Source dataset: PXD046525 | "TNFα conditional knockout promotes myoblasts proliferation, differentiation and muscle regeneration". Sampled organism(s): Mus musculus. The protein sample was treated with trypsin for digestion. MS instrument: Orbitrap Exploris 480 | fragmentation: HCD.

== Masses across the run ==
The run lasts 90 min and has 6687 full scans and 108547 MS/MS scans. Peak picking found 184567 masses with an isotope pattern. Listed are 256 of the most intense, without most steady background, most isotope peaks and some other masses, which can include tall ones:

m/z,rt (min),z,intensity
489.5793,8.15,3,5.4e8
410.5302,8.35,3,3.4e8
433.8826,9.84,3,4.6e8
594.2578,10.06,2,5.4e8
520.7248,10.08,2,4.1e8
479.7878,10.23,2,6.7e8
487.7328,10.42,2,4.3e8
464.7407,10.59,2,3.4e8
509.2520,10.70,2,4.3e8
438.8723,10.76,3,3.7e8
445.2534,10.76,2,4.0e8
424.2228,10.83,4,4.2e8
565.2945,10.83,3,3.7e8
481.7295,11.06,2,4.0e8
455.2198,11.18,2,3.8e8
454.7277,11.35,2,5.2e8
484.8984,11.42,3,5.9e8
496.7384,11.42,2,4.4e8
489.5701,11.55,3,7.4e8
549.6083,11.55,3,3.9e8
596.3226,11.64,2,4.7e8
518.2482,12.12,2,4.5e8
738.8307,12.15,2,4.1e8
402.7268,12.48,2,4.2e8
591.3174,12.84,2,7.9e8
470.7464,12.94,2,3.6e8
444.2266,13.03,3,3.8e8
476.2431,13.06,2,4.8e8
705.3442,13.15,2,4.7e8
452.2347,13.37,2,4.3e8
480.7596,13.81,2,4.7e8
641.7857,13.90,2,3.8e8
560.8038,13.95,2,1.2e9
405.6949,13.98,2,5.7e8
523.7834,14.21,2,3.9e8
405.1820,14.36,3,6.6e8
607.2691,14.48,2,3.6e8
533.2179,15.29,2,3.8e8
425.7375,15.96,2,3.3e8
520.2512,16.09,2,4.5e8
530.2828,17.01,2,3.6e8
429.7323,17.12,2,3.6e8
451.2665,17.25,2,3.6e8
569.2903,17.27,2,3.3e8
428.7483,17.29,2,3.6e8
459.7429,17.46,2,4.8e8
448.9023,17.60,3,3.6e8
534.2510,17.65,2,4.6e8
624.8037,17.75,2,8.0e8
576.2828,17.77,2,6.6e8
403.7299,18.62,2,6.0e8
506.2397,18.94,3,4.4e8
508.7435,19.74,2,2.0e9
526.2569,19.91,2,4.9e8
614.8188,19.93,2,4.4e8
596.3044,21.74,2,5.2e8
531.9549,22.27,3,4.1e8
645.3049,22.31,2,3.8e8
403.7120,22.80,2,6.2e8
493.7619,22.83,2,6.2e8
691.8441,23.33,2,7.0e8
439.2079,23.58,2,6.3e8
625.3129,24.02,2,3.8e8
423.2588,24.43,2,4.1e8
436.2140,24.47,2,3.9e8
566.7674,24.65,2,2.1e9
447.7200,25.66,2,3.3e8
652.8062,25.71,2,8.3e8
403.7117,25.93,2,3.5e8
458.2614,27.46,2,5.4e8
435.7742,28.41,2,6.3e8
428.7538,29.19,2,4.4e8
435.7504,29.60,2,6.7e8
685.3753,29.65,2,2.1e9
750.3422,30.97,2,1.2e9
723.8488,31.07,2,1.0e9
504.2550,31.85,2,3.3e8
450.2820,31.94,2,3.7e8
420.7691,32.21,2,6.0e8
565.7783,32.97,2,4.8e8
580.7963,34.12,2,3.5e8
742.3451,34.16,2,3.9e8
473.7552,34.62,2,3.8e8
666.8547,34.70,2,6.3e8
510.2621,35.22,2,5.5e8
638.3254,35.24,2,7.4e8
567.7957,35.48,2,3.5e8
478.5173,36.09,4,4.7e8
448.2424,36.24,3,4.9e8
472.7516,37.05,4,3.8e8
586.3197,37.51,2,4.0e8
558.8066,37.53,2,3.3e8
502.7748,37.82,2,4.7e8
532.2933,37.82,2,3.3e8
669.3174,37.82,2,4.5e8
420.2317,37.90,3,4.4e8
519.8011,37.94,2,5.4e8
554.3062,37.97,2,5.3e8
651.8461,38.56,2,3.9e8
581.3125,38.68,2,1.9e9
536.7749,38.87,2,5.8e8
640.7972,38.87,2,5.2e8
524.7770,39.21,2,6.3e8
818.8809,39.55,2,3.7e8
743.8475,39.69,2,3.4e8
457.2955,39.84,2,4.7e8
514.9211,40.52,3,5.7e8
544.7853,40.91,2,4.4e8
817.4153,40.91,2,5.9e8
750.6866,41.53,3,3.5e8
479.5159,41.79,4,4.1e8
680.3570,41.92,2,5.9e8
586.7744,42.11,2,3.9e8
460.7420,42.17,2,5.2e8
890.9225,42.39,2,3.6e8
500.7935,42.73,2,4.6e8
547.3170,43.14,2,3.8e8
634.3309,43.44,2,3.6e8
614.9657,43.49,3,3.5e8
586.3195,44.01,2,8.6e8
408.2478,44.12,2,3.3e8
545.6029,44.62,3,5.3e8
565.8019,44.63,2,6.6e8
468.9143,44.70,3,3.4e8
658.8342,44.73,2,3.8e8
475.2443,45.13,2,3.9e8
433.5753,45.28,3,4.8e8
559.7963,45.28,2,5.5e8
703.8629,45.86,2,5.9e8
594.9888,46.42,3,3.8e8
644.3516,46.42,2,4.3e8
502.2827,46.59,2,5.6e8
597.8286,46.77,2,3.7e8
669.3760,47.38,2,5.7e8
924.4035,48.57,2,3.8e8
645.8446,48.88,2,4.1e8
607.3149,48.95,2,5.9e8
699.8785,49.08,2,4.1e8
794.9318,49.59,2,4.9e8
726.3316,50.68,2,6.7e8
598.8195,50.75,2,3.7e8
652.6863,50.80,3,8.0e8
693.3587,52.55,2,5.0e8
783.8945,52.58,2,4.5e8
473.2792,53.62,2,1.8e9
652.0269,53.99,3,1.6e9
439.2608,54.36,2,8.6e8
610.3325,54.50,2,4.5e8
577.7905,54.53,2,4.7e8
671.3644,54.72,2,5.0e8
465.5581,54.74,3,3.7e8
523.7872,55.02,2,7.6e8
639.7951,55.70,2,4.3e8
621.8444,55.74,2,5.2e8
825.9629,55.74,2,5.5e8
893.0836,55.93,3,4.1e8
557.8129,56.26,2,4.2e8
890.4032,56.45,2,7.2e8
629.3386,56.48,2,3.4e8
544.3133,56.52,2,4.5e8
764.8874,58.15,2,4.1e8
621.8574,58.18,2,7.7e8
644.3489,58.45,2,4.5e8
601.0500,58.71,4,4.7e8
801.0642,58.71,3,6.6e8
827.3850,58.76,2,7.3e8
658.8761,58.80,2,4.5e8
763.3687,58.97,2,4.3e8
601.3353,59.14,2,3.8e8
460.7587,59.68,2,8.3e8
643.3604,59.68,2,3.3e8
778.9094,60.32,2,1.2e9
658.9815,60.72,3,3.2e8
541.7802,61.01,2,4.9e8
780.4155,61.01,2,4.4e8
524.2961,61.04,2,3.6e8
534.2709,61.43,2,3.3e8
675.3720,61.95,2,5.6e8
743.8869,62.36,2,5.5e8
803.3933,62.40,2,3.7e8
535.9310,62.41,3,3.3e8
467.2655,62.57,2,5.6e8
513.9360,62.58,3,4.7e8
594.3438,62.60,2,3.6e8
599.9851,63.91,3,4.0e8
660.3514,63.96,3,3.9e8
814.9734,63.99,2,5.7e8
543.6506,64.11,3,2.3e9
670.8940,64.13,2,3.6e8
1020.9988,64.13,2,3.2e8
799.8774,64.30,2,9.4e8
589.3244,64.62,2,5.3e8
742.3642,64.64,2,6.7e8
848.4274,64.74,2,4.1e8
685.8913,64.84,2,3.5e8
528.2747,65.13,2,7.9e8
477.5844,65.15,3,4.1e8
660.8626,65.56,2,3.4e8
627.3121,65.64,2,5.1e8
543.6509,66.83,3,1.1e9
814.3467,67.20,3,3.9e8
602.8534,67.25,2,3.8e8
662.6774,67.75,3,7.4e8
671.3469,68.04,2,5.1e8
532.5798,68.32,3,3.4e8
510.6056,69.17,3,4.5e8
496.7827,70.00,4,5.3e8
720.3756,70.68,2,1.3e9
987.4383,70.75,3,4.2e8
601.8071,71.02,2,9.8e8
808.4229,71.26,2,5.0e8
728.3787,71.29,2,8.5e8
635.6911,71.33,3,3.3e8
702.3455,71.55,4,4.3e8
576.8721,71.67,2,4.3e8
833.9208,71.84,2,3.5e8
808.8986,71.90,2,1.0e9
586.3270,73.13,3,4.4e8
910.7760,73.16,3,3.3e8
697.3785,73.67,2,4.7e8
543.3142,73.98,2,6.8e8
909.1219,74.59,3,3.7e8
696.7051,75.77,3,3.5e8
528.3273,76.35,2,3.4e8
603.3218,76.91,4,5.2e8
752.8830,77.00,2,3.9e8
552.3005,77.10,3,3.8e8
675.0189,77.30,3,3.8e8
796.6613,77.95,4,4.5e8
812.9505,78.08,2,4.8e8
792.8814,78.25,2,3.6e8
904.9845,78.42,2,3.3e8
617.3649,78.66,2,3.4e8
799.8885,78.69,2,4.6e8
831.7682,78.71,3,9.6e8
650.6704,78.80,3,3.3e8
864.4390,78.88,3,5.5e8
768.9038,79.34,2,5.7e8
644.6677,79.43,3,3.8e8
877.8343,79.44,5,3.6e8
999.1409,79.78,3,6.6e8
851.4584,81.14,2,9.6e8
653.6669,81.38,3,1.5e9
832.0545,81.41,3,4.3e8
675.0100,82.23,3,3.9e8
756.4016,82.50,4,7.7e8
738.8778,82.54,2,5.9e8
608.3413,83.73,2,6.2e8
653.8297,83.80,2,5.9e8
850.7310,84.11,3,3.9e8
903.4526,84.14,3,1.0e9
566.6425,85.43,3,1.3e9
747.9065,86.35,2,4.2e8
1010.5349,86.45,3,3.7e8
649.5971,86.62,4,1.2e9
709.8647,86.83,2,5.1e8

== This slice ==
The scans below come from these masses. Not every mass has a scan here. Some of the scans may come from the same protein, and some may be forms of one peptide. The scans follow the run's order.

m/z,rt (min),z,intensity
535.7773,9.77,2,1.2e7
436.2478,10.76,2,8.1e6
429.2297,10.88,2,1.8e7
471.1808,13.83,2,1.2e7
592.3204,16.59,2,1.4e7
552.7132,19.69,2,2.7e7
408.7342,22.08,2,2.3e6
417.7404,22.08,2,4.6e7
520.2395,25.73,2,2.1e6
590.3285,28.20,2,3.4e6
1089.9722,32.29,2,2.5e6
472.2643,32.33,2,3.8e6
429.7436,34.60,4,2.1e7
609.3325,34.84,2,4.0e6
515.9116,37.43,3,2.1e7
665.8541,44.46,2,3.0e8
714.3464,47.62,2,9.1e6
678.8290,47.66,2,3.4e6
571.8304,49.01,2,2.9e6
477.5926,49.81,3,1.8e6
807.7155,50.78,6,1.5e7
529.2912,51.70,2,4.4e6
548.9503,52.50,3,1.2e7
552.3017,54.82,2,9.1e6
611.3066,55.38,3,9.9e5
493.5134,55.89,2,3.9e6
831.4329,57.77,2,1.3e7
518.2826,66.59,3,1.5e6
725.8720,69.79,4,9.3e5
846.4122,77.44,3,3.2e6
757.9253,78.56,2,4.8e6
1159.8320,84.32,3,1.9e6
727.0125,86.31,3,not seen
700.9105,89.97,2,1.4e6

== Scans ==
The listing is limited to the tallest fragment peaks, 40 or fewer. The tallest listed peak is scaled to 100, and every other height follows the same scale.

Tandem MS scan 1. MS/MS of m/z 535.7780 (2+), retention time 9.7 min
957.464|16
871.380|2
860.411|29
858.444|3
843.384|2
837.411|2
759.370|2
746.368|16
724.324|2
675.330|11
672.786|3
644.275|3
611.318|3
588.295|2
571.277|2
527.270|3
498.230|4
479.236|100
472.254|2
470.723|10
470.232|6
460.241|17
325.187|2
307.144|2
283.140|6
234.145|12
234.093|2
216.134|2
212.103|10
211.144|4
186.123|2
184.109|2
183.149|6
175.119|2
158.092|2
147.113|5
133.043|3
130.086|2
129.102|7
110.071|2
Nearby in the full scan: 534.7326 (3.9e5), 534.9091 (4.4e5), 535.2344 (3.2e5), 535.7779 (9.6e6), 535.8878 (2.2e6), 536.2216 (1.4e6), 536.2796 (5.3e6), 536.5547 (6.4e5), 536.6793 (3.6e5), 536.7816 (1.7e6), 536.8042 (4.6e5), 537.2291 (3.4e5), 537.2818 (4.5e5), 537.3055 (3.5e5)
Suggested sequence: IPNASQPESK
Reliability: 0.99
Matched peaks: y1 +K (147.113), y2 +S (234.145), y4 +PE (460.241), y5 +Q (588.295), y6 +S (675.330), y7 +A (746.368), y8 +N (860.411), y9 +P (957.464), y9++ (479.236), b2 +IP (211.144), b3 +N (325.187), b6 +ASQ (611.318), b8 +PE (837.411), y1-H2O (129.102), y1-NH3 (130.086), y2-H2O (216.134), y5-NH3 (571.277), y8-NH3 (843.384), y9-H2O++ (470.232), y9-NH3++ (470.723), a2 (183.149), parent-NH3++ (527.270), int(PN-CO) (184.109), int(PN) (212.103), int(PNA) (283.140), int(PNASQ) (498.230)

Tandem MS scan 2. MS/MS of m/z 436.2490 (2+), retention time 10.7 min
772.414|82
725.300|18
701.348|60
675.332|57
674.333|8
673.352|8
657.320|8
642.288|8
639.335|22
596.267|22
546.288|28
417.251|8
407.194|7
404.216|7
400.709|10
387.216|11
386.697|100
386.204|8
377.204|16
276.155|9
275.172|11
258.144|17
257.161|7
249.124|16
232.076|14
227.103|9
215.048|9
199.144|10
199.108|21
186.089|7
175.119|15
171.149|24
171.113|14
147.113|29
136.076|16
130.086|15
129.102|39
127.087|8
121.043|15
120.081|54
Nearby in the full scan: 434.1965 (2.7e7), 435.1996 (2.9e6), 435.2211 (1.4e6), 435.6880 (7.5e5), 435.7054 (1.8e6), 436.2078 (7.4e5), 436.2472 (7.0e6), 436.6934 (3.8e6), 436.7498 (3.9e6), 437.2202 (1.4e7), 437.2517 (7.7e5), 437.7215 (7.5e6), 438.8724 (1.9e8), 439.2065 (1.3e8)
Suggested sequence: VVSS[Dehydrated]IEQK
Reliability: 0.45
Next best: VVS[Dehydrated]SIEQK - 0.45; anything else - 0.10
The peaks do not settle the modification site.
Matched peaks for the first candidate: y1 +K (147.113), y2 +Q (275.172), y3 +E (404.216), y6 +SS[Dehydrated]I (673.352), y7 +V (772.414), b2 +VV (199.144), y1-H2O (129.102), y1-NH3 (130.086), y2-H2O (257.161), y2-NH3 (258.144), y3-H2O (386.204), a2 (171.149)

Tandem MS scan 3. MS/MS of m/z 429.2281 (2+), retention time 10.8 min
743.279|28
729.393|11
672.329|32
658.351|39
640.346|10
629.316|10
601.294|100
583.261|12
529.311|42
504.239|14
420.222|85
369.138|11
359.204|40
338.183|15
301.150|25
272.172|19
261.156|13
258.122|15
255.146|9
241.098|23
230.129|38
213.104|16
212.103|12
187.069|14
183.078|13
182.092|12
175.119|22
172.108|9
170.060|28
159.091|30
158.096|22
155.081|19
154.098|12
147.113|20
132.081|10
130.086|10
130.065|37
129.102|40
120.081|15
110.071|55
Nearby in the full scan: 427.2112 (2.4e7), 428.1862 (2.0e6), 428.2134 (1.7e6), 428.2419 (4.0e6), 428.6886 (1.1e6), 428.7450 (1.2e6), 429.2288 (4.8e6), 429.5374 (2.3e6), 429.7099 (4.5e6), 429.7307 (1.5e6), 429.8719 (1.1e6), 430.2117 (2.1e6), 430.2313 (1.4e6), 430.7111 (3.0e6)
Suggested sequence: QAEGLSPR
Reliability: 0.99
Matched peaks: y1 +R (175.119), y2 +P (272.172), y3 +S (359.204), y5 +GL (529.311), y6 +E (658.351), y7 +A (729.393), y2-NH3 (255.146), y6-H2O (640.346), b2-H2O (182.092), b2-NH3 (183.078), b4-NH3 (369.138), a2 (172.108), a3 (301.150), parent-H2O++ (420.222)

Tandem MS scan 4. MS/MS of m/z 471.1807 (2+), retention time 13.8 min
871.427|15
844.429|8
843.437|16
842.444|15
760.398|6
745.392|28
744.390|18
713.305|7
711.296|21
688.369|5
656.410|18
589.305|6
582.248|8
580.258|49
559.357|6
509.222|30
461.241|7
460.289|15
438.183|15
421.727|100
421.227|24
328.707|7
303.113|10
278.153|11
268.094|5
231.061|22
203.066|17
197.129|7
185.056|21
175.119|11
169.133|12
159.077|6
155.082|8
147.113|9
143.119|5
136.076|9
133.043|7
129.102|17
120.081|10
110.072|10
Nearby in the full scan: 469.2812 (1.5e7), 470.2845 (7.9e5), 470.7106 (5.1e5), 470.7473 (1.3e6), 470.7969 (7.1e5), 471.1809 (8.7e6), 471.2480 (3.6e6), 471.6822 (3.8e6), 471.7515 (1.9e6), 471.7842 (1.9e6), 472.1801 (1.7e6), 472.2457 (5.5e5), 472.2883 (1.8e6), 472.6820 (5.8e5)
Suggested sequence: DDMAAC[Carbamidomethyl]MK
Reliability: 0.99
Matched peaks: y1 +K (147.113), y2 +M (278.153), y3 +C[Carbamidomethyl] (438.183), y4 +A (509.222), y5 +A (580.258), y6 +M (711.296), b2 +DD (231.061), y1-H2O (129.102), a2 (203.066), int(AAC[Carbamidomethyl]) (303.113), imm. C(cam) (133.043)

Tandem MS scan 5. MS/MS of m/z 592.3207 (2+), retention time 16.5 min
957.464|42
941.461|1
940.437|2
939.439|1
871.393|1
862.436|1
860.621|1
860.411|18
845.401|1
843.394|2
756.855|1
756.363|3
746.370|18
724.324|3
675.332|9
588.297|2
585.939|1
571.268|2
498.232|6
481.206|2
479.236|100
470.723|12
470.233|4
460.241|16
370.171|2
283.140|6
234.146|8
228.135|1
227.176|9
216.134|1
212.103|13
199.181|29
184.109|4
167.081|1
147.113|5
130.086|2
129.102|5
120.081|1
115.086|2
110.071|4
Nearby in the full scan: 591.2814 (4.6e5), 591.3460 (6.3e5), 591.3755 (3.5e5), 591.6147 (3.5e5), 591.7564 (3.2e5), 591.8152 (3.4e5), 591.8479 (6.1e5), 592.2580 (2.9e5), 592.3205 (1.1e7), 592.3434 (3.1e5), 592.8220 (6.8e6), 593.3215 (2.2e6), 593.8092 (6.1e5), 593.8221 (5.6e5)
Compared with scan 1, the neutral mass is about 113.09 Da heavier. The peaks in common include scan 1's y2, y4, y5, y6, y7, y8, y9 and y9++.
Suggested sequence: LIPNASQPESK
Reliability: 0.99
Matched peaks: y1 +K (147.113), y2 +S (234.146), y4 +PE (460.241), y5 +Q (588.297), y6 +S (675.332), y7 +A (746.370), y8 +N (860.411), y9 +P (957.464), y9++ (479.236), b2 +LI (227.176), y1-H2O (129.102), y1-NH3 (130.086), y2-H2O (216.134), y5-NH3 (571.268), y8-NH3 (843.394), y9-NH3 (940.437), y9-H2O++ (470.233), y9-NH3++ (470.723), a2 (199.181), int(PN-CO) (184.109), int(PN) (212.103), int(PNA) (283.140), int(PNAS) (370.171), int(PNASQ) (498.232)

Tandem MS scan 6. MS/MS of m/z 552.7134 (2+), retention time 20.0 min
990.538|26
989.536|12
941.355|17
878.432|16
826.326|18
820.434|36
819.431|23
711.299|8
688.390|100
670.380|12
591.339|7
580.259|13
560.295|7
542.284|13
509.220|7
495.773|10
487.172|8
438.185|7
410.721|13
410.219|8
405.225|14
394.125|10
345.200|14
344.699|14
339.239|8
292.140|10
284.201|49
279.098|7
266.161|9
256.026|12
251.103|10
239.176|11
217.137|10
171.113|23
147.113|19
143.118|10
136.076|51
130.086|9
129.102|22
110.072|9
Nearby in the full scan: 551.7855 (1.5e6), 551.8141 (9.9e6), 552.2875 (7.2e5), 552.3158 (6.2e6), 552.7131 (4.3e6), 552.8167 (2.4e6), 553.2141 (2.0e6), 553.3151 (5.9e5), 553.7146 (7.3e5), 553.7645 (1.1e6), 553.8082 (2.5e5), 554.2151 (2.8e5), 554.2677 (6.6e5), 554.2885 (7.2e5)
Compared with scan 4, this peptide measures about 163.07 Da heavier. Recurring here: scan 4's y1, y3, y4, y5 and y6. Shifted by that mass: scan 4's b2 to 394.125 (b3 here).
Suggested sequence: YDDMAAC[Carbamidomethyl]MK
Reliability: 0.99
Matched peaks: y1 +K (147.113), y3 +C[Carbamidomethyl]M (438.185), y4 +A (509.220), y5 +A (580.259), y6 +M (711.299), y7 +D (826.326), y8 +D (941.355), b2 +YD (279.098), b3 +D (394.125), y1-H2O (129.102), y1-NH3 (130.086), a2 (251.103), imm. Y (136.076)
Probably co-isolated: IGIMPGHIHK, 2+, precursor 551.81. Ions: b2 (171.113), y5 (591.339), y6 (688.390), y7 (819.431), y9 (989.536)

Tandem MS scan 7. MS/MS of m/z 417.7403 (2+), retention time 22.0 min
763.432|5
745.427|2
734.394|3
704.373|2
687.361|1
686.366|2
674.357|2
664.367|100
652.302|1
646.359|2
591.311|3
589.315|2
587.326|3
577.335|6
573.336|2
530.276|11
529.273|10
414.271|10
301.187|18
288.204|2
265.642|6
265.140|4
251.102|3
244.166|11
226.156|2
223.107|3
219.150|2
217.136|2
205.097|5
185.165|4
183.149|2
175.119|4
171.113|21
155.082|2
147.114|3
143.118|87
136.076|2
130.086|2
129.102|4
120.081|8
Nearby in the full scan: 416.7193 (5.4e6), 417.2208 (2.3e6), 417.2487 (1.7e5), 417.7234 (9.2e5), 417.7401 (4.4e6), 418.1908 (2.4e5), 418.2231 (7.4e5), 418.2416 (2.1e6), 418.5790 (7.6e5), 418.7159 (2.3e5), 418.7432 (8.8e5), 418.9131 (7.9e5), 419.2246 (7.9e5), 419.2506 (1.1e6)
Suggested sequence: AVSYLGPK
Reliability: 0.99
Matched peaks: y1 +K (147.114), y2 +P (244.166), y3 +G (301.187), y4 +L (414.271), y5 +Y (577.335), y6 +S (664.367), y7 +V (763.432), b2 +AV (171.113), b6 (591.311), y1-H2O (129.102), y1-NH3 (130.086), y2-H2O (226.156), y6-H2O (646.359), y7-H2O (745.427), a2 (143.118), int(GP) (155.082), int(SY-CO) (223.107), int(SY) (251.102), imm. Y (136.076)

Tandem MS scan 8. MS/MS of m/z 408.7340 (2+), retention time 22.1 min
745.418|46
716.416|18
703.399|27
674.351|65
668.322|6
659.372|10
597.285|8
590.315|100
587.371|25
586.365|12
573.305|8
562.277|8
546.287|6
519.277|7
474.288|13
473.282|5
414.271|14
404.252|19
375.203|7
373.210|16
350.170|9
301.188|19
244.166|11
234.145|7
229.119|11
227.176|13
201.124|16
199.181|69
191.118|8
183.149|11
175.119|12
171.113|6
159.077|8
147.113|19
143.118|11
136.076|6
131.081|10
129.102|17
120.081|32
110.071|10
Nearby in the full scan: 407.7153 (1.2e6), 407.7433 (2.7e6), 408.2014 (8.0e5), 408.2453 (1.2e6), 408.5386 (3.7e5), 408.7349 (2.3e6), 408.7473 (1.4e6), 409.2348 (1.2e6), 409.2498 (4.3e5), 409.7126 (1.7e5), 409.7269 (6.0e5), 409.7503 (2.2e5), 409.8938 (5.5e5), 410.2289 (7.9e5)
Relative to scan 7, this peptide measures about 18.01 Da lighter. The peaks in common include scan 7's b2, y1, y2, y3 and y4. Moved by the same mass: that scan's b6 to 573.305, y7 to 745.418.
Suggested sequence: AVS[Dehydrated]YLGPK
Reliability: 0.85
Next best: anything else - 0.15
Matched peaks: y1 +K (147.113), y2 +P (244.166), y3 +G (301.188), y4 +L (414.271), y7 +VS[Dehydrated]Y (745.418), b2 +AV (171.113), b6 (573.305), y1-H2O (129.102), a2 (143.118), imm. Y (136.076)

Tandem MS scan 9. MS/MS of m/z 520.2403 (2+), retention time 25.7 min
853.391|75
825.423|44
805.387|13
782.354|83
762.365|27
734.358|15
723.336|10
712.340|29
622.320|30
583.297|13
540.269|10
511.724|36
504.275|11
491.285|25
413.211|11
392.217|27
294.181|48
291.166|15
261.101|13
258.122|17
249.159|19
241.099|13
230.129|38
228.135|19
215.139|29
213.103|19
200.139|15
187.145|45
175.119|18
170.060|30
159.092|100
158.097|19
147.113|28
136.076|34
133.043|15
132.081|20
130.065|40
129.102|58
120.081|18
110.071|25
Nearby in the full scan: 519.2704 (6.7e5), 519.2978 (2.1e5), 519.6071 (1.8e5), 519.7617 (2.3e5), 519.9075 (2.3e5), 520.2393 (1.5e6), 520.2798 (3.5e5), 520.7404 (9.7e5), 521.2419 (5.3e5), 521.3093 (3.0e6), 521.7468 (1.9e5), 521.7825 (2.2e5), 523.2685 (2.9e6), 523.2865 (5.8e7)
Suggested sequence: WAC[Carbamidomethyl]MVTGSK
Reliability: 0.99
Matched peaks: y1 +K (147.113), y3 +GS (291.166), y4 +T (392.217), y5 +V (491.285), y6 +M (622.320), y7 +C[Carbamidomethyl] (782.354), y8 +A (853.391), b2 +WA (258.122), y1-H2O (129.102), a2 (230.129), parent-NH3++ (511.724), imm. C(cam) (133.043), imm. W (159.092)

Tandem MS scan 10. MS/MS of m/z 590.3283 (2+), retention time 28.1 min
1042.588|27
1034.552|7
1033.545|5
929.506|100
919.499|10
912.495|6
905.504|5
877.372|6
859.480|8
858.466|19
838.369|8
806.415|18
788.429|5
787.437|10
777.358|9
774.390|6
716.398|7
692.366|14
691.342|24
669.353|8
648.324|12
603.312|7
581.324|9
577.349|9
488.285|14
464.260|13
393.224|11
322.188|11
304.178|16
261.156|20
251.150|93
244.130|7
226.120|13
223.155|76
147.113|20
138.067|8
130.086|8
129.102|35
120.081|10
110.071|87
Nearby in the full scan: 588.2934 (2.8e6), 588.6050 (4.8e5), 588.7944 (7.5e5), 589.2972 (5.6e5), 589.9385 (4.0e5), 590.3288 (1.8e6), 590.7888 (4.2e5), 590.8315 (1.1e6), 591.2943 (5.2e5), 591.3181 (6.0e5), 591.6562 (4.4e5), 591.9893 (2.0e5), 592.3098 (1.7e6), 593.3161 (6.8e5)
Suggested sequence: HLAAALDNLNK
Reliability: 0.99
Matched peaks: y1 +K (147.113), y2 +N (261.156), y4 +NL (488.285), y5 +D (603.312), y6 +L (716.398), y7 +A (787.437), y8 +A (858.466), y9 +A (929.506), y10 +L (1042.588), b2 +HL (251.150), b3 +A (322.188), b4 +A (393.224), b5 +A (464.260), b6 +L (577.349), b7 +D (692.366), b8 +N (806.415), b9 +L (919.499), b10 +N (1033.545), y1-H2O (129.102), y1-NH3 (130.086), y2-NH3 (244.130), b3-H2O (304.178), a2 (223.155), parent-H2O++ (581.324), imm. H (110.071)

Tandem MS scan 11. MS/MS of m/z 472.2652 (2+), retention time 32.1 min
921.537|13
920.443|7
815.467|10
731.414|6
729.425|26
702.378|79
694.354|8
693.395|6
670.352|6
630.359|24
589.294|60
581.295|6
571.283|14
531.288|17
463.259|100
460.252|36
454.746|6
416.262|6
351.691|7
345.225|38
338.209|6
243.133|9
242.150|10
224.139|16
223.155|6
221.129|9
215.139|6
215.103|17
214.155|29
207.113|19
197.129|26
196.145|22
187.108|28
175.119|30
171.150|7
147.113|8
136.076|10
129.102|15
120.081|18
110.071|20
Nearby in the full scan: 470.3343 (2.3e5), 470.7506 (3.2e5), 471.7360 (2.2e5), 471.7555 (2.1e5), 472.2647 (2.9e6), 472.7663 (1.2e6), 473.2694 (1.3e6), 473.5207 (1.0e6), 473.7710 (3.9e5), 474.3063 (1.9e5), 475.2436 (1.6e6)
Suggested sequence: QLLEDGIR
Reliability: 0.99
Matched peaks: y1 +R (175.119), y3 +GI (345.225), y4 +D (460.252), y5 +E (589.294), y6 +L (702.378), y6++ (351.691), y7 +L (815.467), b2 +QL (242.150), y5-H2O (571.283), b2-H2O (224.139), b3-NH3 (338.209), b5-H2O (581.295), a2 (214.155), parent-H2O++ (463.259), int(LE-CO) (215.139), int(LE) (243.133)

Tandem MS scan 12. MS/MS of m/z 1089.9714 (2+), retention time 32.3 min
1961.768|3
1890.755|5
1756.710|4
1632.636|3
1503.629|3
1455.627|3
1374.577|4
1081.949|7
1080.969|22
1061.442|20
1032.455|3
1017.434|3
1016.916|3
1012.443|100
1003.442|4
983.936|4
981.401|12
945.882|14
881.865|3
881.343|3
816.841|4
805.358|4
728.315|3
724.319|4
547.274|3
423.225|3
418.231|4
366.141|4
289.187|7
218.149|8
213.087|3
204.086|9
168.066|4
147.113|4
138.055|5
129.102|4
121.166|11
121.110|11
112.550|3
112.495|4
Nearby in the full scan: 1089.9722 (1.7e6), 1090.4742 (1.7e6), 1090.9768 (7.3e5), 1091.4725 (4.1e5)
Suggested sequence: unassigned

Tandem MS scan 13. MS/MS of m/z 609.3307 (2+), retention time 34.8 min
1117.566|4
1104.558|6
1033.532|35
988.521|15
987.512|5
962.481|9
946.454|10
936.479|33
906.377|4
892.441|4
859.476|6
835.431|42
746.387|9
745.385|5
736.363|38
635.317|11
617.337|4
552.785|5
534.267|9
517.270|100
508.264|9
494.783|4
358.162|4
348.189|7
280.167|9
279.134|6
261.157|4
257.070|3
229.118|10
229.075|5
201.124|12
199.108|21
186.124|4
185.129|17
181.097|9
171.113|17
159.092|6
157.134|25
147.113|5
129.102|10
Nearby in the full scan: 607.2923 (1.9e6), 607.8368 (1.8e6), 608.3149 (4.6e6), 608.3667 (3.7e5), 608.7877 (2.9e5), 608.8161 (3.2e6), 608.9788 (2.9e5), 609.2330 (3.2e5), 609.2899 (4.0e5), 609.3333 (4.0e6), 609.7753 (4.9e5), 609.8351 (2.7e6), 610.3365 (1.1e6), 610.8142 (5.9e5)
Suggested sequence: IAPTVTTWSNK
Reliability: 0.99
Matched peaks: y1 +K (147.113), y2 +N (261.157), y3 +S (348.189), y4 +W (534.267), y5 +T (635.317), y6 +T (736.363), y7 +V (835.431), y8 +T (936.479), y9 +P (1033.532), y9++ (517.270), y10 +A (1104.558), y10++ (552.785), b2 +IA (185.129), y1-H2O (129.102), y9-H2O++ (508.264), a2 (157.134), int(PT-CO) (171.113), int(PT-H2O) (181.097), int(PT) (199.108), int(TV) (201.124), imm. W (159.092)

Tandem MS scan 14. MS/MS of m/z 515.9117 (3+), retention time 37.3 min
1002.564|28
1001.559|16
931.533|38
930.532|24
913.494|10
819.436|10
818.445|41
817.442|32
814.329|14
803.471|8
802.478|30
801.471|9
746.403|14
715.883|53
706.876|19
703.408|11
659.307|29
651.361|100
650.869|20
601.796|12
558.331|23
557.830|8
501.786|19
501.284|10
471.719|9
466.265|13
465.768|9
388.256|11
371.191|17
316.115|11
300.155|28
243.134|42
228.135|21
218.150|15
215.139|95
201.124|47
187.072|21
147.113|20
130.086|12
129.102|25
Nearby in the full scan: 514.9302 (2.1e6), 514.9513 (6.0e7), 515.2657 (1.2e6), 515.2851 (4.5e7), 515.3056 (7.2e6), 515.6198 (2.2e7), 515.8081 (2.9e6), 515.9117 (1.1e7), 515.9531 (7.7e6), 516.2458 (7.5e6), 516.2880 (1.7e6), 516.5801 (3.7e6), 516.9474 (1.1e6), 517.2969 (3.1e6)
Suggested sequence: DIDFLKEEEHDR
Reliability: 0.90
Matched peaks: y6 (814.329), y7++ +K (471.719), y9++ +FL (601.796), y10++ +D (659.307), a2 (201.124)
Probably co-isolated: LEGELALADKDVAAK, 3+, precursor 514.95. Ions: y1 (147.113), y2 (218.150), b2 (243.134), b3 (300.155), y4 (388.256), y7 (746.403), y8 (817.442), y9 (930.532), y10 (1001.559)

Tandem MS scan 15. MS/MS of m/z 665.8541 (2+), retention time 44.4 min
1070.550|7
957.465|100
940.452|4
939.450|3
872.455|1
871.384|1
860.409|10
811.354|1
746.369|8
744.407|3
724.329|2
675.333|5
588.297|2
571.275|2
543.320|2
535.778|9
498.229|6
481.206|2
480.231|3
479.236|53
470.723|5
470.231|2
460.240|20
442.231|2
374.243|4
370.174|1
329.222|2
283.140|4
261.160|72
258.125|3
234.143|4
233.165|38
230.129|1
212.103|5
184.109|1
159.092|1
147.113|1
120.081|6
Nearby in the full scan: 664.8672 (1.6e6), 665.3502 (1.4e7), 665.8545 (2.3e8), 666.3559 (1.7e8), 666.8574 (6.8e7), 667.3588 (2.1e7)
Compared with scan 5, this peptide measures about 147.07 Da heavier. Recurring here: that scan's y2, y4, y5, y6, y7, y8, y9 and y9++. Moved by the same mass: scan 5's b2 to 374.243 (b3 here).
Suggested sequence: FLIPNASQPESK
Reliability: 0.99
Matched peaks: y1 +K (147.113), y2 +S (234.143), y4 +PE (460.240), y5 +Q (588.297), y6 +S (675.333), y7 +A (746.369), y8 +N (860.409), y9 +P (957.465), y9++ (479.236), y10 +I (1070.550), y10++ (535.778), b2 +FL (261.160), b3 +I (374.243), y4-H2O (442.231), y5-NH3 (571.275), y9-H2O (939.450), y9-H2O++ (470.231), y9-NH3++ (470.723), a2 (233.165), int(PN-CO) (184.109), int(PN) (212.103), int(PNA) (283.140), int(PNAS) (370.174), int(PNASQ) (498.229), imm. F (120.081)

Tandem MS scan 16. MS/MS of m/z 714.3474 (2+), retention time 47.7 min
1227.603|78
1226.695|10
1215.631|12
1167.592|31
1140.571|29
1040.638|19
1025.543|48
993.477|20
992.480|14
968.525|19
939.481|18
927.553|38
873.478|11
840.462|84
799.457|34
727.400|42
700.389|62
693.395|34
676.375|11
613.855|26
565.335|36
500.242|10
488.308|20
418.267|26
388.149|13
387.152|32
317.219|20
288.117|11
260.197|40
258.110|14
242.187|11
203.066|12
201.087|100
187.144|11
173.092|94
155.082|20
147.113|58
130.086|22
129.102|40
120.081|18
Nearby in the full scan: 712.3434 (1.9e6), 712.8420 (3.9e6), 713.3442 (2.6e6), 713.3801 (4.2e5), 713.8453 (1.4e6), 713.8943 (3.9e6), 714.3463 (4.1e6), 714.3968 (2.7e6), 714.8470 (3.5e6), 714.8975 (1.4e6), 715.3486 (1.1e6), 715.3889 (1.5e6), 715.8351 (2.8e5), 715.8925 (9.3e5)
Suggested sequence: AESDGQFQFTGIK
Reliability: 0.99
Matched peaks: y1 +K (147.113), y2 +I (260.197), y3 +G (317.219), y4 +T (418.267), y5 +F (565.335), y6 +Q (693.395), y7 +F (840.462), y8 +Q (968.525), y9 +G (1025.543), y10 +D (1140.571), y11 +S (1227.603), b2 +AE (201.087), b3 +S (288.117), y1-H2O (129.102), y1-NH3 (130.086), y2-H2O (242.187), a2 (173.092), int(SD) (203.066), int(SDGQ) (388.149), imm. F (120.081)

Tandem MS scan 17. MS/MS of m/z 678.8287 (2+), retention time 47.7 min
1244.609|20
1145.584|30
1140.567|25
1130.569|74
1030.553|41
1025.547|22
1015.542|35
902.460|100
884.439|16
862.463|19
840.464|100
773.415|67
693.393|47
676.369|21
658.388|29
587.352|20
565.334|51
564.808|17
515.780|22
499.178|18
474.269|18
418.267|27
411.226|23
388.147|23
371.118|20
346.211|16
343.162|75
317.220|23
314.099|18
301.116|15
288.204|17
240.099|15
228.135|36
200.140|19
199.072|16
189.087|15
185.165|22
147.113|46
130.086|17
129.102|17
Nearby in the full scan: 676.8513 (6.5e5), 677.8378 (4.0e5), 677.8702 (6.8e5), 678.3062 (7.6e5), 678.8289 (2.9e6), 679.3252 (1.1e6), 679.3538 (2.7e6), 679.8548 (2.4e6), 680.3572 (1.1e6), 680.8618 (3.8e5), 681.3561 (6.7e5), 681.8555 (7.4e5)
Against scan 16, the neutral mass is about 71.04 Da lighter. The peaks in common include scan 16's y1, y3, y4, y5, y6, y7, y9 and y10.
Suggested sequence: ESDGQFQFTGIK
Reliability: 0.99
Matched peaks: y1 +K (147.113), y3 +GI (317.220), y4 +T (418.267), y5 +F (565.334), y6 +Q (693.393), y7 +F (840.464), y9 +GQ (1025.547), y10 +D (1140.567), y1-H2O (129.102), y1-NH3 (130.086), y6-NH3 (676.369), b2-H2O (199.072), b3-H2O (314.099), b4-H2O (371.118), b5-H2O (499.178), a2 (189.087), int(DGQ) (301.116), int(SDGQ) (388.147)

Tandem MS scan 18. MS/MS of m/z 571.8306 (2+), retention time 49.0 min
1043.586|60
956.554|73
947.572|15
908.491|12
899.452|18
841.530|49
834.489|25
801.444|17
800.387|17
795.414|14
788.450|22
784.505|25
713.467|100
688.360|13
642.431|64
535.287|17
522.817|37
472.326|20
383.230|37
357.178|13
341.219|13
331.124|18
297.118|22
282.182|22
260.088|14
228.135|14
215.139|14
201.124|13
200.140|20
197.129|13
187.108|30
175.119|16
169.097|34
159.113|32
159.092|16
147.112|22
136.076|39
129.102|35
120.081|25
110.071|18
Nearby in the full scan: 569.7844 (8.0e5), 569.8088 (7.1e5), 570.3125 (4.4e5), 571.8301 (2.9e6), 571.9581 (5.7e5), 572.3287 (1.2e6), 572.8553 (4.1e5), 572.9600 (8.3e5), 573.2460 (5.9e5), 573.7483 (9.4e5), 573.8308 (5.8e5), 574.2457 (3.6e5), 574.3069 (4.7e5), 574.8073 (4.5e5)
Suggested sequence: VSDGAAAVLLAR
Reliability: 0.99
Matched peaks: y1 +R (175.119), y4 +LLA (472.326), y6 +AV (642.431), y7 +A (713.467), y8 +A (784.505), y9 +G (841.530), y10 +D (956.554), y11 +S (1043.586), b2 +VS (187.108), b2-H2O (169.097), a2 (159.113), int(SDG) (260.088), int(SDGA) (331.124)

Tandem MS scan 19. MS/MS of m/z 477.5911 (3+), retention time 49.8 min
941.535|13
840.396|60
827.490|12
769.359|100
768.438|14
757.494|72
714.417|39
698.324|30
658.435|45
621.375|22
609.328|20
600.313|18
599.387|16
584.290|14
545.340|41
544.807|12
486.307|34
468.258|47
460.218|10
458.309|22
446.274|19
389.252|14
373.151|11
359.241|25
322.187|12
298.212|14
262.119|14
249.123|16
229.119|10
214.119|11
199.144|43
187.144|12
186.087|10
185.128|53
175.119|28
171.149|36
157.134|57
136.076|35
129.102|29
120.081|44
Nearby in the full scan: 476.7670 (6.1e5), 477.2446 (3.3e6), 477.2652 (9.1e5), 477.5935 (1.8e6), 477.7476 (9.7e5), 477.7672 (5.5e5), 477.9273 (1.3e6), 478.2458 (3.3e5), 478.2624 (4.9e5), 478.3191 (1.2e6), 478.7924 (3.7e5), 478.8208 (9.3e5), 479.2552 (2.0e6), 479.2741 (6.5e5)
Suggested sequence: GGVEFNIDLPNKK
Reliability: 0.90
Matched peaks: y3 +NKK (389.252), y4 +P (486.307), y5 +L (599.387), y6 +D (714.417), y7 +I (827.490), y8 +N (941.535), y9++ +F (544.807), y10++ +E (609.328), b3 +GGV (214.119), y1-H2O (129.102), y10-H2O++ (600.313), imm. F (120.081)

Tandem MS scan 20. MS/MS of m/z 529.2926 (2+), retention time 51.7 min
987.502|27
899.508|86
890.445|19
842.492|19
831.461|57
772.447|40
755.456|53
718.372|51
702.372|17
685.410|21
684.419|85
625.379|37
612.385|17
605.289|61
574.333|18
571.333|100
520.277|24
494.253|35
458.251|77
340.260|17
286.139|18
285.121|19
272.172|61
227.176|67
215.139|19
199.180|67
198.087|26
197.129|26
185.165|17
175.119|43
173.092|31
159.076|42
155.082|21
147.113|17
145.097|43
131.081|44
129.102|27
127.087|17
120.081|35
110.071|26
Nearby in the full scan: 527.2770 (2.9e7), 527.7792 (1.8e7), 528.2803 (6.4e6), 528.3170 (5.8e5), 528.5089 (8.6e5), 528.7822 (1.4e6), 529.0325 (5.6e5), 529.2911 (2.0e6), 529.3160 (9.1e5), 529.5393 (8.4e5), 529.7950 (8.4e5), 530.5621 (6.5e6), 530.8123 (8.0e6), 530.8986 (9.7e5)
Suggested sequence: ASGSALLWPR
Reliability: 0.99
Matched peaks: y1 +R (175.119), y2 +P (272.172), y3 +W (458.251), y4 +L (571.333), y5 +L (684.419), y6 +A (755.456), y7 +S (842.492), y8 +G (899.508), b2 +AS (159.076), b3-H2O (198.087), b4-H2O (285.121), a2 (131.081), int(LL-CO) (199.180), int(LL) (227.176)

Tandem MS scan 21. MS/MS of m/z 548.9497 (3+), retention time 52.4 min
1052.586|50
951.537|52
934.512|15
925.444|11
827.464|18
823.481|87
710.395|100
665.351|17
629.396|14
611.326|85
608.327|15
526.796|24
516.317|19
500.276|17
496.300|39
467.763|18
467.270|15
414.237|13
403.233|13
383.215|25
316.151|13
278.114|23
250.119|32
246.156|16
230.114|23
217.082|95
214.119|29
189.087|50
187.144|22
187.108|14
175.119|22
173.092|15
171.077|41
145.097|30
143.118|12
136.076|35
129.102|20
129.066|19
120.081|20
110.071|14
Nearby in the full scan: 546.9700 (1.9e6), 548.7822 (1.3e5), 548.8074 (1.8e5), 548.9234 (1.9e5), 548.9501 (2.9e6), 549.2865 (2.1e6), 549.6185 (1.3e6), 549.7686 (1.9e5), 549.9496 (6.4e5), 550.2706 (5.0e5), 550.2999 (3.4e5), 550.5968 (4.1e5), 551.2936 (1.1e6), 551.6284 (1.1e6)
Suggested sequence: TDVNYTQLVDLHAR
Reliability: 0.99
Matched peaks: y1 +R (175.119), y2 +A (246.156), y3 +H (383.215), y4 +L (496.300), y5 +D (611.326), y6 +V (710.395), y7 +L (823.481), y8 +Q (951.537), y9 +T (1052.586), y9++ (526.796), y10++ +Y (608.327), y11++ +N (665.351), b2 +TD (217.082), b3 +V (316.151), y7-H2O++ (403.233), y8-NH3 (934.512), y8-H2O++ (467.270), y8-NH3++ (467.763), a2 (189.087), int(VN) (214.119), int(TQ) (230.114), int(NY-CO) (250.119), int(NY) (278.114), imm. H (110.071), imm. Y (136.076)

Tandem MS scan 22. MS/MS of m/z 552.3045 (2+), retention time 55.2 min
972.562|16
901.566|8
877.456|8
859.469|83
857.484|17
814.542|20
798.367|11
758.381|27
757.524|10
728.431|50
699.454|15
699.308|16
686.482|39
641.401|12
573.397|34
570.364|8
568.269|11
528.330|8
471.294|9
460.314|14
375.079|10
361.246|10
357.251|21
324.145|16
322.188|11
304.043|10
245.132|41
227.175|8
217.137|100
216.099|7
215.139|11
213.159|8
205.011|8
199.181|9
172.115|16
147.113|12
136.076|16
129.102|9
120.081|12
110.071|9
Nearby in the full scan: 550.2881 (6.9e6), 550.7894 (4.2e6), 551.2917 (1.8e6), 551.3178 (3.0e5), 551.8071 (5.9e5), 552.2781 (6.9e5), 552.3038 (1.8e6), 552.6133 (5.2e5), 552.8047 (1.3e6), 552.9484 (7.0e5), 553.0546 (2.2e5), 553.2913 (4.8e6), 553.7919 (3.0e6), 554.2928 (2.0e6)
Suggested sequence: MLMSAVNPLK
Reliability: 0.99
Matched peaks: y1 +K (147.113), y3 +PL (357.251), y4 +N (471.294), y5 +V (570.364), y6 +A (641.401), y7 +S (728.431), y8 +M (859.469), y9 +L (972.562), b2 +ML (245.132), y1-H2O (129.102), a2 (217.137)

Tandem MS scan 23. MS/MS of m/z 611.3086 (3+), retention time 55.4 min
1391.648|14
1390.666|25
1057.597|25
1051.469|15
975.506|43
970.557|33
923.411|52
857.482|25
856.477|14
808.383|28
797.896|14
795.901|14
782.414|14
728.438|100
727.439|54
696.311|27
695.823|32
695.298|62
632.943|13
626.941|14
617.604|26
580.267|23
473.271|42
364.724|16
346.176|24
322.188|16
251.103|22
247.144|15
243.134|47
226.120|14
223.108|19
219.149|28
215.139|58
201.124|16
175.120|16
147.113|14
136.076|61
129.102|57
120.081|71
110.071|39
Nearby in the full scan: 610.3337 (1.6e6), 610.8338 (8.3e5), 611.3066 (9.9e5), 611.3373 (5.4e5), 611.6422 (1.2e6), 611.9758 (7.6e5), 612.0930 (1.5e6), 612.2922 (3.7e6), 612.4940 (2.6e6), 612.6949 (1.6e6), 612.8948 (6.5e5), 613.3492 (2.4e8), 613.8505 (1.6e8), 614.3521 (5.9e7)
Suggested sequence: LEAKPELQDLDEEFR
Reliability: 0.99
Matched peaks: y1 +R (175.120), y2 +F (322.188), y3++ +E (226.120), y4 +E (580.267), y5 +D (695.298), y6 +L (808.383), y7 +D (923.411), y8 +Q (1051.469), y11 +PEL (1390.666), y11++ (695.823), b2 +LE (243.134), a2 (215.139), imm. F (120.081)

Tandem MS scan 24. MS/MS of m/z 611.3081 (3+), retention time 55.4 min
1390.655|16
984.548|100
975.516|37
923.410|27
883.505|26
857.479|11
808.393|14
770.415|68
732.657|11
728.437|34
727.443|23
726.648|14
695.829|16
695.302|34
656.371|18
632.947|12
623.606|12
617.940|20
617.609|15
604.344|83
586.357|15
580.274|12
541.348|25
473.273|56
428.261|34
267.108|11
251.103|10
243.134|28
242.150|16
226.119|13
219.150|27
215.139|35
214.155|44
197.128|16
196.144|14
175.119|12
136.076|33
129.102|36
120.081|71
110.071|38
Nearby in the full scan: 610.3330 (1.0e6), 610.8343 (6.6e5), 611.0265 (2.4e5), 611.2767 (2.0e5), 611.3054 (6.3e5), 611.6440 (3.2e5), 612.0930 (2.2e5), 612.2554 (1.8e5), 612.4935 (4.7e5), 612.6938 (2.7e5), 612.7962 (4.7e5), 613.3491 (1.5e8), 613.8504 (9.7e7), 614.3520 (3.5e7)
The same precursor as scan 23 and at about the same time. Recurring here: scan 23's y1, y3++, y4, y5, y6, y7, y11 and y11++.
Suggested sequence: LEAKPELQDLDEEFR
Reliability: 0.99
Matched peaks: y1 +R (175.119), y3++ +EF (226.119), y4 +E (580.274), y5 +D (695.302), y6 +L (808.393), y7 +D (923.410), y11 (1390.655), y11++ (695.829), b2 +LE (243.134), a2 (215.139), imm. F (120.081)

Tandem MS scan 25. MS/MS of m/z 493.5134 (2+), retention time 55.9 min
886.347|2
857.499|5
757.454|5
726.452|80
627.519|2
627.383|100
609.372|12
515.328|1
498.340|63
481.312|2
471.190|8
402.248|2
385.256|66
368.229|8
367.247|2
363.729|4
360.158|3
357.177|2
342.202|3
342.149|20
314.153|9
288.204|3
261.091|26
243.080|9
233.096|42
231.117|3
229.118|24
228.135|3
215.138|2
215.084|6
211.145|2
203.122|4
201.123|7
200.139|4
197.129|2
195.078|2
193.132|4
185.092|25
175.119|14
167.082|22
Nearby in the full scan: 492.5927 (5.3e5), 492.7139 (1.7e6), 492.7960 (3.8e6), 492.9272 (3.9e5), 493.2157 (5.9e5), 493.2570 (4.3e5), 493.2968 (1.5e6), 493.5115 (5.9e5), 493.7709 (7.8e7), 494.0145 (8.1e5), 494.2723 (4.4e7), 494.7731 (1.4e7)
Suggested sequence: unknown

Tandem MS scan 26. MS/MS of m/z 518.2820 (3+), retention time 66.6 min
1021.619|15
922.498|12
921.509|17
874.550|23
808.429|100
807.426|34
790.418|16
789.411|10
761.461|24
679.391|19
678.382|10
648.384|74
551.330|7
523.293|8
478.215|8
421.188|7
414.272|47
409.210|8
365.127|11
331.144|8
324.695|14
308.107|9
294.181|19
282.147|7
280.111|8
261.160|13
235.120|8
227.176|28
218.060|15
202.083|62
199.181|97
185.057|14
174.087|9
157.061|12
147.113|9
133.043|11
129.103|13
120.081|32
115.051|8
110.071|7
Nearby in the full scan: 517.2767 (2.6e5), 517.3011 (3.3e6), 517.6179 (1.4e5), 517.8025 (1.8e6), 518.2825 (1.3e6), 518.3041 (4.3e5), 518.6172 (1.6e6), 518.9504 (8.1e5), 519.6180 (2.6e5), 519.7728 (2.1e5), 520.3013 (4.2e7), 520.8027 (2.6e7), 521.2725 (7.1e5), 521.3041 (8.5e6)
Suggested sequence: SNLGC[Carbamidomethyl]FLLPHPGLK
Reliability: 0.99
Matched peaks: y1 +K (147.113), y4 +PGL (414.272), y5 +H (551.330), y6 +P (648.384), y6++ (324.695), y7 +L (761.461), y8 +L (874.550), y9 +F (1021.619), b2 +SN (202.083), y1-H2O (129.103), b2-NH3 (185.057), a2 (174.087), int(LGC[Carbamidomethyl]) (331.144), int(GC[Carbamidomethyl]F) (365.127), int(C[Carbamidomethyl]FL) (421.188), int(LGC[Carbamidomethyl]F) (478.215), imm. H (110.071), imm. F (120.081), imm. C(cam) (133.043)

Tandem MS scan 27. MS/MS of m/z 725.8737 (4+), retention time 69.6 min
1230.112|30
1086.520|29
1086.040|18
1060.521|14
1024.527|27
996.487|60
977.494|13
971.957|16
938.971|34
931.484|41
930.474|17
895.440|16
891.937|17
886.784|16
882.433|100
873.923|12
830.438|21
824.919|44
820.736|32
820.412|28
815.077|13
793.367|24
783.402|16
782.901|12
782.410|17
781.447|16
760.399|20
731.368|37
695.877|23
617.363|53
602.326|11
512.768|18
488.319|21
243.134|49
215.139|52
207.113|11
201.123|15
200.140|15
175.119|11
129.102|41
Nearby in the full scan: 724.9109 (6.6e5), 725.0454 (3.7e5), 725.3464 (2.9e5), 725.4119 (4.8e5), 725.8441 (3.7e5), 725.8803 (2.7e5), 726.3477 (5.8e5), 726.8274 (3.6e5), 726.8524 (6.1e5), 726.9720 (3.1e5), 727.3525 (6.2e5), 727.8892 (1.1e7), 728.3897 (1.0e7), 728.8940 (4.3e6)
Compared with scan 23, the neutral mass is about 1068.56 Da heavier. Recurring here: scan 23's b2 and y1. Moved by the same mass, divided by the ion's charge: that scan's y3++ to 760.399 (y12++ here), y11++ to 1230.112 (y20++ here).
Suggested sequence: LEAKPELQDLDEEFRENNIEIVTR
Reliability: 0.99
Matched peaks: y1 +R (175.119), y4 +IVT (488.319), y5 +E (617.363), y11++ (695.877), y12++ +E (760.399), y13++ +E (824.919), y14++ +D (882.433), y15++ +L (938.971), y16++ +D (996.487), y17++ +Q (1060.521), y20++ +PEL (1230.112), y20+++ (820.412), y22+++ +AK (886.784), b2 +LE (243.134), b7 (781.447), b9 +QD (1024.527), b9++ (512.768), y14-NH3++ (873.923), a2 (215.139), int(AK) (200.140), int(VT) (201.123)

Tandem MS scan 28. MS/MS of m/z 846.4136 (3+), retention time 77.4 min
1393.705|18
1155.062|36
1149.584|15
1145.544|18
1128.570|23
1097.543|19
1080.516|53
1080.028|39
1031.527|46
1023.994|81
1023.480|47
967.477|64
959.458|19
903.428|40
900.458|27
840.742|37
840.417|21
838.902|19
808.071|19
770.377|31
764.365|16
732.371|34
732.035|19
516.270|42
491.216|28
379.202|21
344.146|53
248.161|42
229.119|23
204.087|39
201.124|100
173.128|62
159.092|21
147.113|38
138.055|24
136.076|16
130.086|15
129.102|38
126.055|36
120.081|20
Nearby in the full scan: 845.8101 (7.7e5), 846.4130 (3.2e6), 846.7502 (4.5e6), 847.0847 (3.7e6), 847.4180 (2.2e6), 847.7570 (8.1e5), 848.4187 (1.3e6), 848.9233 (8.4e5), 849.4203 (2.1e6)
Relative to scan 14, this peptide measures about 991.51 Da heavier. Shifted by that mass, divided by the ion's charge: that scan's y7++ to 967.477 (y15++ here), y9++ to 1097.543 (y17++ here), y10++ to 1155.062 (y18++ here).
Suggested sequence: DIDFLKEEEHDRFLEEIMTK
Reliability: 0.99
Matched peaks: y1 +K (147.113), y2 +T (248.161), y3 +M (379.202), y13++ (838.902), y14++ +E (903.428), y15++ +K (967.477), y17++ +FL (1097.543), y17+++ (732.035), y18++ +D (1155.062), y18+++ (770.377), y19+++ +I (808.071), b2 +DI (229.119), b3 +D (344.146), b4 +F (491.216), b12++ (764.365), b16++ (1023.480), b17++ +I (1080.028), b18++ +M (1145.544), y1-H2O (129.102), y1-NH3 (130.086), a2 (201.124), parent-H2O+++ (840.417), parent-NH3+++ (840.742), imm. F (120.081), y17+++ isotope (732.371)

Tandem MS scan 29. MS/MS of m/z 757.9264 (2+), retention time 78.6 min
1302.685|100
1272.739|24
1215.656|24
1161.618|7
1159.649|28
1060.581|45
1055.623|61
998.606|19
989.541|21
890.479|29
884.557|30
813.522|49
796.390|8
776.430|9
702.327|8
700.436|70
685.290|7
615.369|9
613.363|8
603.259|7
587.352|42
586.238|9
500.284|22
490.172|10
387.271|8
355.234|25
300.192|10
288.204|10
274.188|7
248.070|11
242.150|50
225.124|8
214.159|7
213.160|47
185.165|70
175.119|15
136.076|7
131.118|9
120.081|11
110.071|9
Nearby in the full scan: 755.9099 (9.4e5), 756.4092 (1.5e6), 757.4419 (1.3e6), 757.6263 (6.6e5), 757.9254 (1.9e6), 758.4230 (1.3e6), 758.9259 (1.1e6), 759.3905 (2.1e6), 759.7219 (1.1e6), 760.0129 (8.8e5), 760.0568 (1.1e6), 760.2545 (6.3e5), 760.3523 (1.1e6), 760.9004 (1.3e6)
Suggested sequence: IVSC[Carbamidomethyl]GNAIIAEVLR
Reliability: 0.99
Matched peaks: y1 +R (175.119), y2 +L (288.204), y3 +V (387.271), y5 +AE (587.352), y6 +I (700.436), y7 +I (813.522), y8 +A (884.557), y9 +N (998.606), y10 +G (1055.623), y11 +C[Carbamidomethyl] (1215.656), y12 +S (1302.685), b2 +IV (213.160), b3 +S (300.192), b7 (702.327), a2 (185.165), int(SC[Carbamidomethyl]) (248.070)

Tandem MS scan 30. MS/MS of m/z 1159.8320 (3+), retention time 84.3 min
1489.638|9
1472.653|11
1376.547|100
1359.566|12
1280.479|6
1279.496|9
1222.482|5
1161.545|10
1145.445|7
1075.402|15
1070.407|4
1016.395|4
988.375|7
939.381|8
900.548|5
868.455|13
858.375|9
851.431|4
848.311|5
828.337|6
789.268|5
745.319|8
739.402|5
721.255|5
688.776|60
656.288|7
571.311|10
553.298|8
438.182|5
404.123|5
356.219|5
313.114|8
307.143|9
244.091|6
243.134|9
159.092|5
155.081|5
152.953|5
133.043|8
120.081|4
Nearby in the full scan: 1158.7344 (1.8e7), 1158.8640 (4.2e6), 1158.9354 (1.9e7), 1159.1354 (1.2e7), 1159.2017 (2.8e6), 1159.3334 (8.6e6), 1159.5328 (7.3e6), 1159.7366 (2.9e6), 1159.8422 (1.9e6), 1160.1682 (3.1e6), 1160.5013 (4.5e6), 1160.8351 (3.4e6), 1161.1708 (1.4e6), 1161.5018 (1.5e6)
Suggested sequence: ELITNPAESC[Carbamidomethyl]EDINEC[Carbamidomethyl]LLPGFSC[Carbamidomethyl]GDFAMC[Carbamidomethyl]K
Reliability: 0.99
Matched peaks: y2 +C[Carbamidomethyl]K (307.143), y3 +M (438.182), y5 +FA (656.288), y7 +GD (828.337), y8 +C[Carbamidomethyl] (988.375), y9 +S (1075.402), y10 +F (1222.482), y11 +G (1279.496), y12 +P (1376.547), y12++ (688.776), y13 +L (1489.638), y13++ (745.319), b2 +EL (243.134), b3 +I (356.219), b5 +TN (571.311), b7 +PA (739.402), b8 +E (868.455), b12 (1359.566), b13 +I (1472.653), b5-H2O (553.298), b8-NH3 (851.431), int(PG) (155.081), int(NE) (244.091), int(NEC[Carbamidomethyl]) (404.123), imm. F (120.081), imm. C(cam) (133.043)

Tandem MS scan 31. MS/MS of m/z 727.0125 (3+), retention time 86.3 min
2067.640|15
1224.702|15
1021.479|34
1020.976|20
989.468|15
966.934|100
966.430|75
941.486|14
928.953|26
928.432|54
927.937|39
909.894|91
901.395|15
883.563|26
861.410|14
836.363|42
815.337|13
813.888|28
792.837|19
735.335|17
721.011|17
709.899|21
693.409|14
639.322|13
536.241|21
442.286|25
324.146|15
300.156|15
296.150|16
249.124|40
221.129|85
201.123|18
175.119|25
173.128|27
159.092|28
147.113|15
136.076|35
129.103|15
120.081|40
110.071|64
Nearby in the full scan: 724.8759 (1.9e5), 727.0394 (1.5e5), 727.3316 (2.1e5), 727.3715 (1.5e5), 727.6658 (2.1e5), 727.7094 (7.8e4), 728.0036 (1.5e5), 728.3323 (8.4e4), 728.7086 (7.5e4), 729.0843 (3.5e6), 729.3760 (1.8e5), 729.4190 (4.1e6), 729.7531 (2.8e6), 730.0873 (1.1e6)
Suggested sequence: no confident match

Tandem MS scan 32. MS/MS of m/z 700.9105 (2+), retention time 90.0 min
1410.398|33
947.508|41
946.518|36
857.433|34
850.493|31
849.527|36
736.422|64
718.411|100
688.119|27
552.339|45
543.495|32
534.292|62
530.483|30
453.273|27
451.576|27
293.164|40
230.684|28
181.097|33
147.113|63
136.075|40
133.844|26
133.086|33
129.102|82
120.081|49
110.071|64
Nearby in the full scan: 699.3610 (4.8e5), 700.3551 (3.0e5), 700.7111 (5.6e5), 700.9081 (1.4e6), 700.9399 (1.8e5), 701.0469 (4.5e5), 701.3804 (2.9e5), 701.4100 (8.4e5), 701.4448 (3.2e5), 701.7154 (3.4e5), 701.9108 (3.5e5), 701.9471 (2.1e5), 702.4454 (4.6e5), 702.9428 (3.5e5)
Suggested sequence: none found

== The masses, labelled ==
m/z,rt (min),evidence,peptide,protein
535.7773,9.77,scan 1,IPNASQPESK,Ywhaz
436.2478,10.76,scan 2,VVSS[Dehydrated]IEQK (site uncertain),Ywhaz
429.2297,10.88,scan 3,QAEGLSPR,Cbr1 (or a close relative)
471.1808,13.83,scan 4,DDMAAC[Carbamidomethyl]MK,Ywhaz
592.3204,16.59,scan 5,LIPNASQPESK,Ywhaz
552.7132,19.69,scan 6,YDDMAAC[Carbamidomethyl]MK,Ywhaz
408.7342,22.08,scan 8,AVS[Dehydrated]YLGPK,Atox1
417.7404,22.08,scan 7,AVSYLGPK,Atox1
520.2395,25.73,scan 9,WAC[Carbamidomethyl]MVTGSK,Adgre5
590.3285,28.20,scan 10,HLAAALDNLNK,Washc5
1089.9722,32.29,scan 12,no label,-
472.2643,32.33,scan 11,QLLEDGIR,Washc5
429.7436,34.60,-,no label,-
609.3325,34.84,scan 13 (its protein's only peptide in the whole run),IAPTVTTWSNK,Sec31a (rests on one peptide)
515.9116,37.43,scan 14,DIDFLKEEEHDR,Impdh2
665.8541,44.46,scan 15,FLIPNASQPESK,Ywhaz
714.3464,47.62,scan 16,AESDGQFQFTGIK,Atp5mk
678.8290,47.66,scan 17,ESDGQFQFTGIK,Atp5mk
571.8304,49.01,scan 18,VSDGAAAVLLAR,Acaa1a (or a close relative)
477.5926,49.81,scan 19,GGVEFNIDLPNKK,Atox1
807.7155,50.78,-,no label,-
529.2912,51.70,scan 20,ASGSALLWPR,Iah1
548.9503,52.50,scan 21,TDVNYTQLVDLHAR,Gpx4
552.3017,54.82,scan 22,MLMSAVNPLK,Washc5
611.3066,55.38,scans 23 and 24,LEAKPELQDLDEEFR,Washc5
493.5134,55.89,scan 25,no label,-
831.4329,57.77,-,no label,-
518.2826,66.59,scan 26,SNLGC[Carbamidomethyl]FLLPHPGLK,Atl2
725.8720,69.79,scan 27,LEAKPELQDLDEEFRENNIEIVTR,Washc5
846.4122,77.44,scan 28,DIDFLKEEEHDRFLEEIMTK,Impdh2
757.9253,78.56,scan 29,IVSC[Carbamidomethyl]GNAIIAEVLR,Washc5
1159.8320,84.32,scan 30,ELITNPAESC[Carbamidomethyl]EDINEC[Carbamidomethyl]LLPGFSC[Carbamidomethyl]GDFAMC[Carbamidomethyl]K,Adgre5
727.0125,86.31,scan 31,no label,-
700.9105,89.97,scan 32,no label,-

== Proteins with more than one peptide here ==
- Scans 1, 2, 4, 5, 6 and 15: 6 peptides of 14-3-3 protein zeta/delta (Ywhaz, P63101). These scans cover residues 19-27, 61-68 and 104-115 of its 245 residues.
- Scans 7, 8 and 19: 2 peptides of Copper transport protein ATOX1 (Atox1, O08997). These scans cover residues 27-39 and 61-68 of its 68 residues.
- Scans 9 and 30: 2 peptides of Adhesion G protein-coupled receptor E5 (Adgre5, Q9Z0M6). These scans cover residues 58-87 and 784-792 of its 818 residues.
- Scans 10, 11, 22, 23, 24, 27 and 29: 6 peptides of WASH complex subunit 5 (Washc5, Q8C2E7). These scans cover residues 18-31, 71-94, 704-711, 911-920 and 975-985 of its 1159 residues.
- Scans 14 and 28: 2 peptides of Inosine-5'-monophosphate dehydrogenase 2 (Impdh2, P24547). These scans cover residues 162-181 of its 514 residues.
- Scans 16 and 17: 2 peptides of ATP synthase F(0) complex subunit k, mitochondrial (Atp5mk, Q78IK2). These scans cover residues 4-16 of its 58 residues.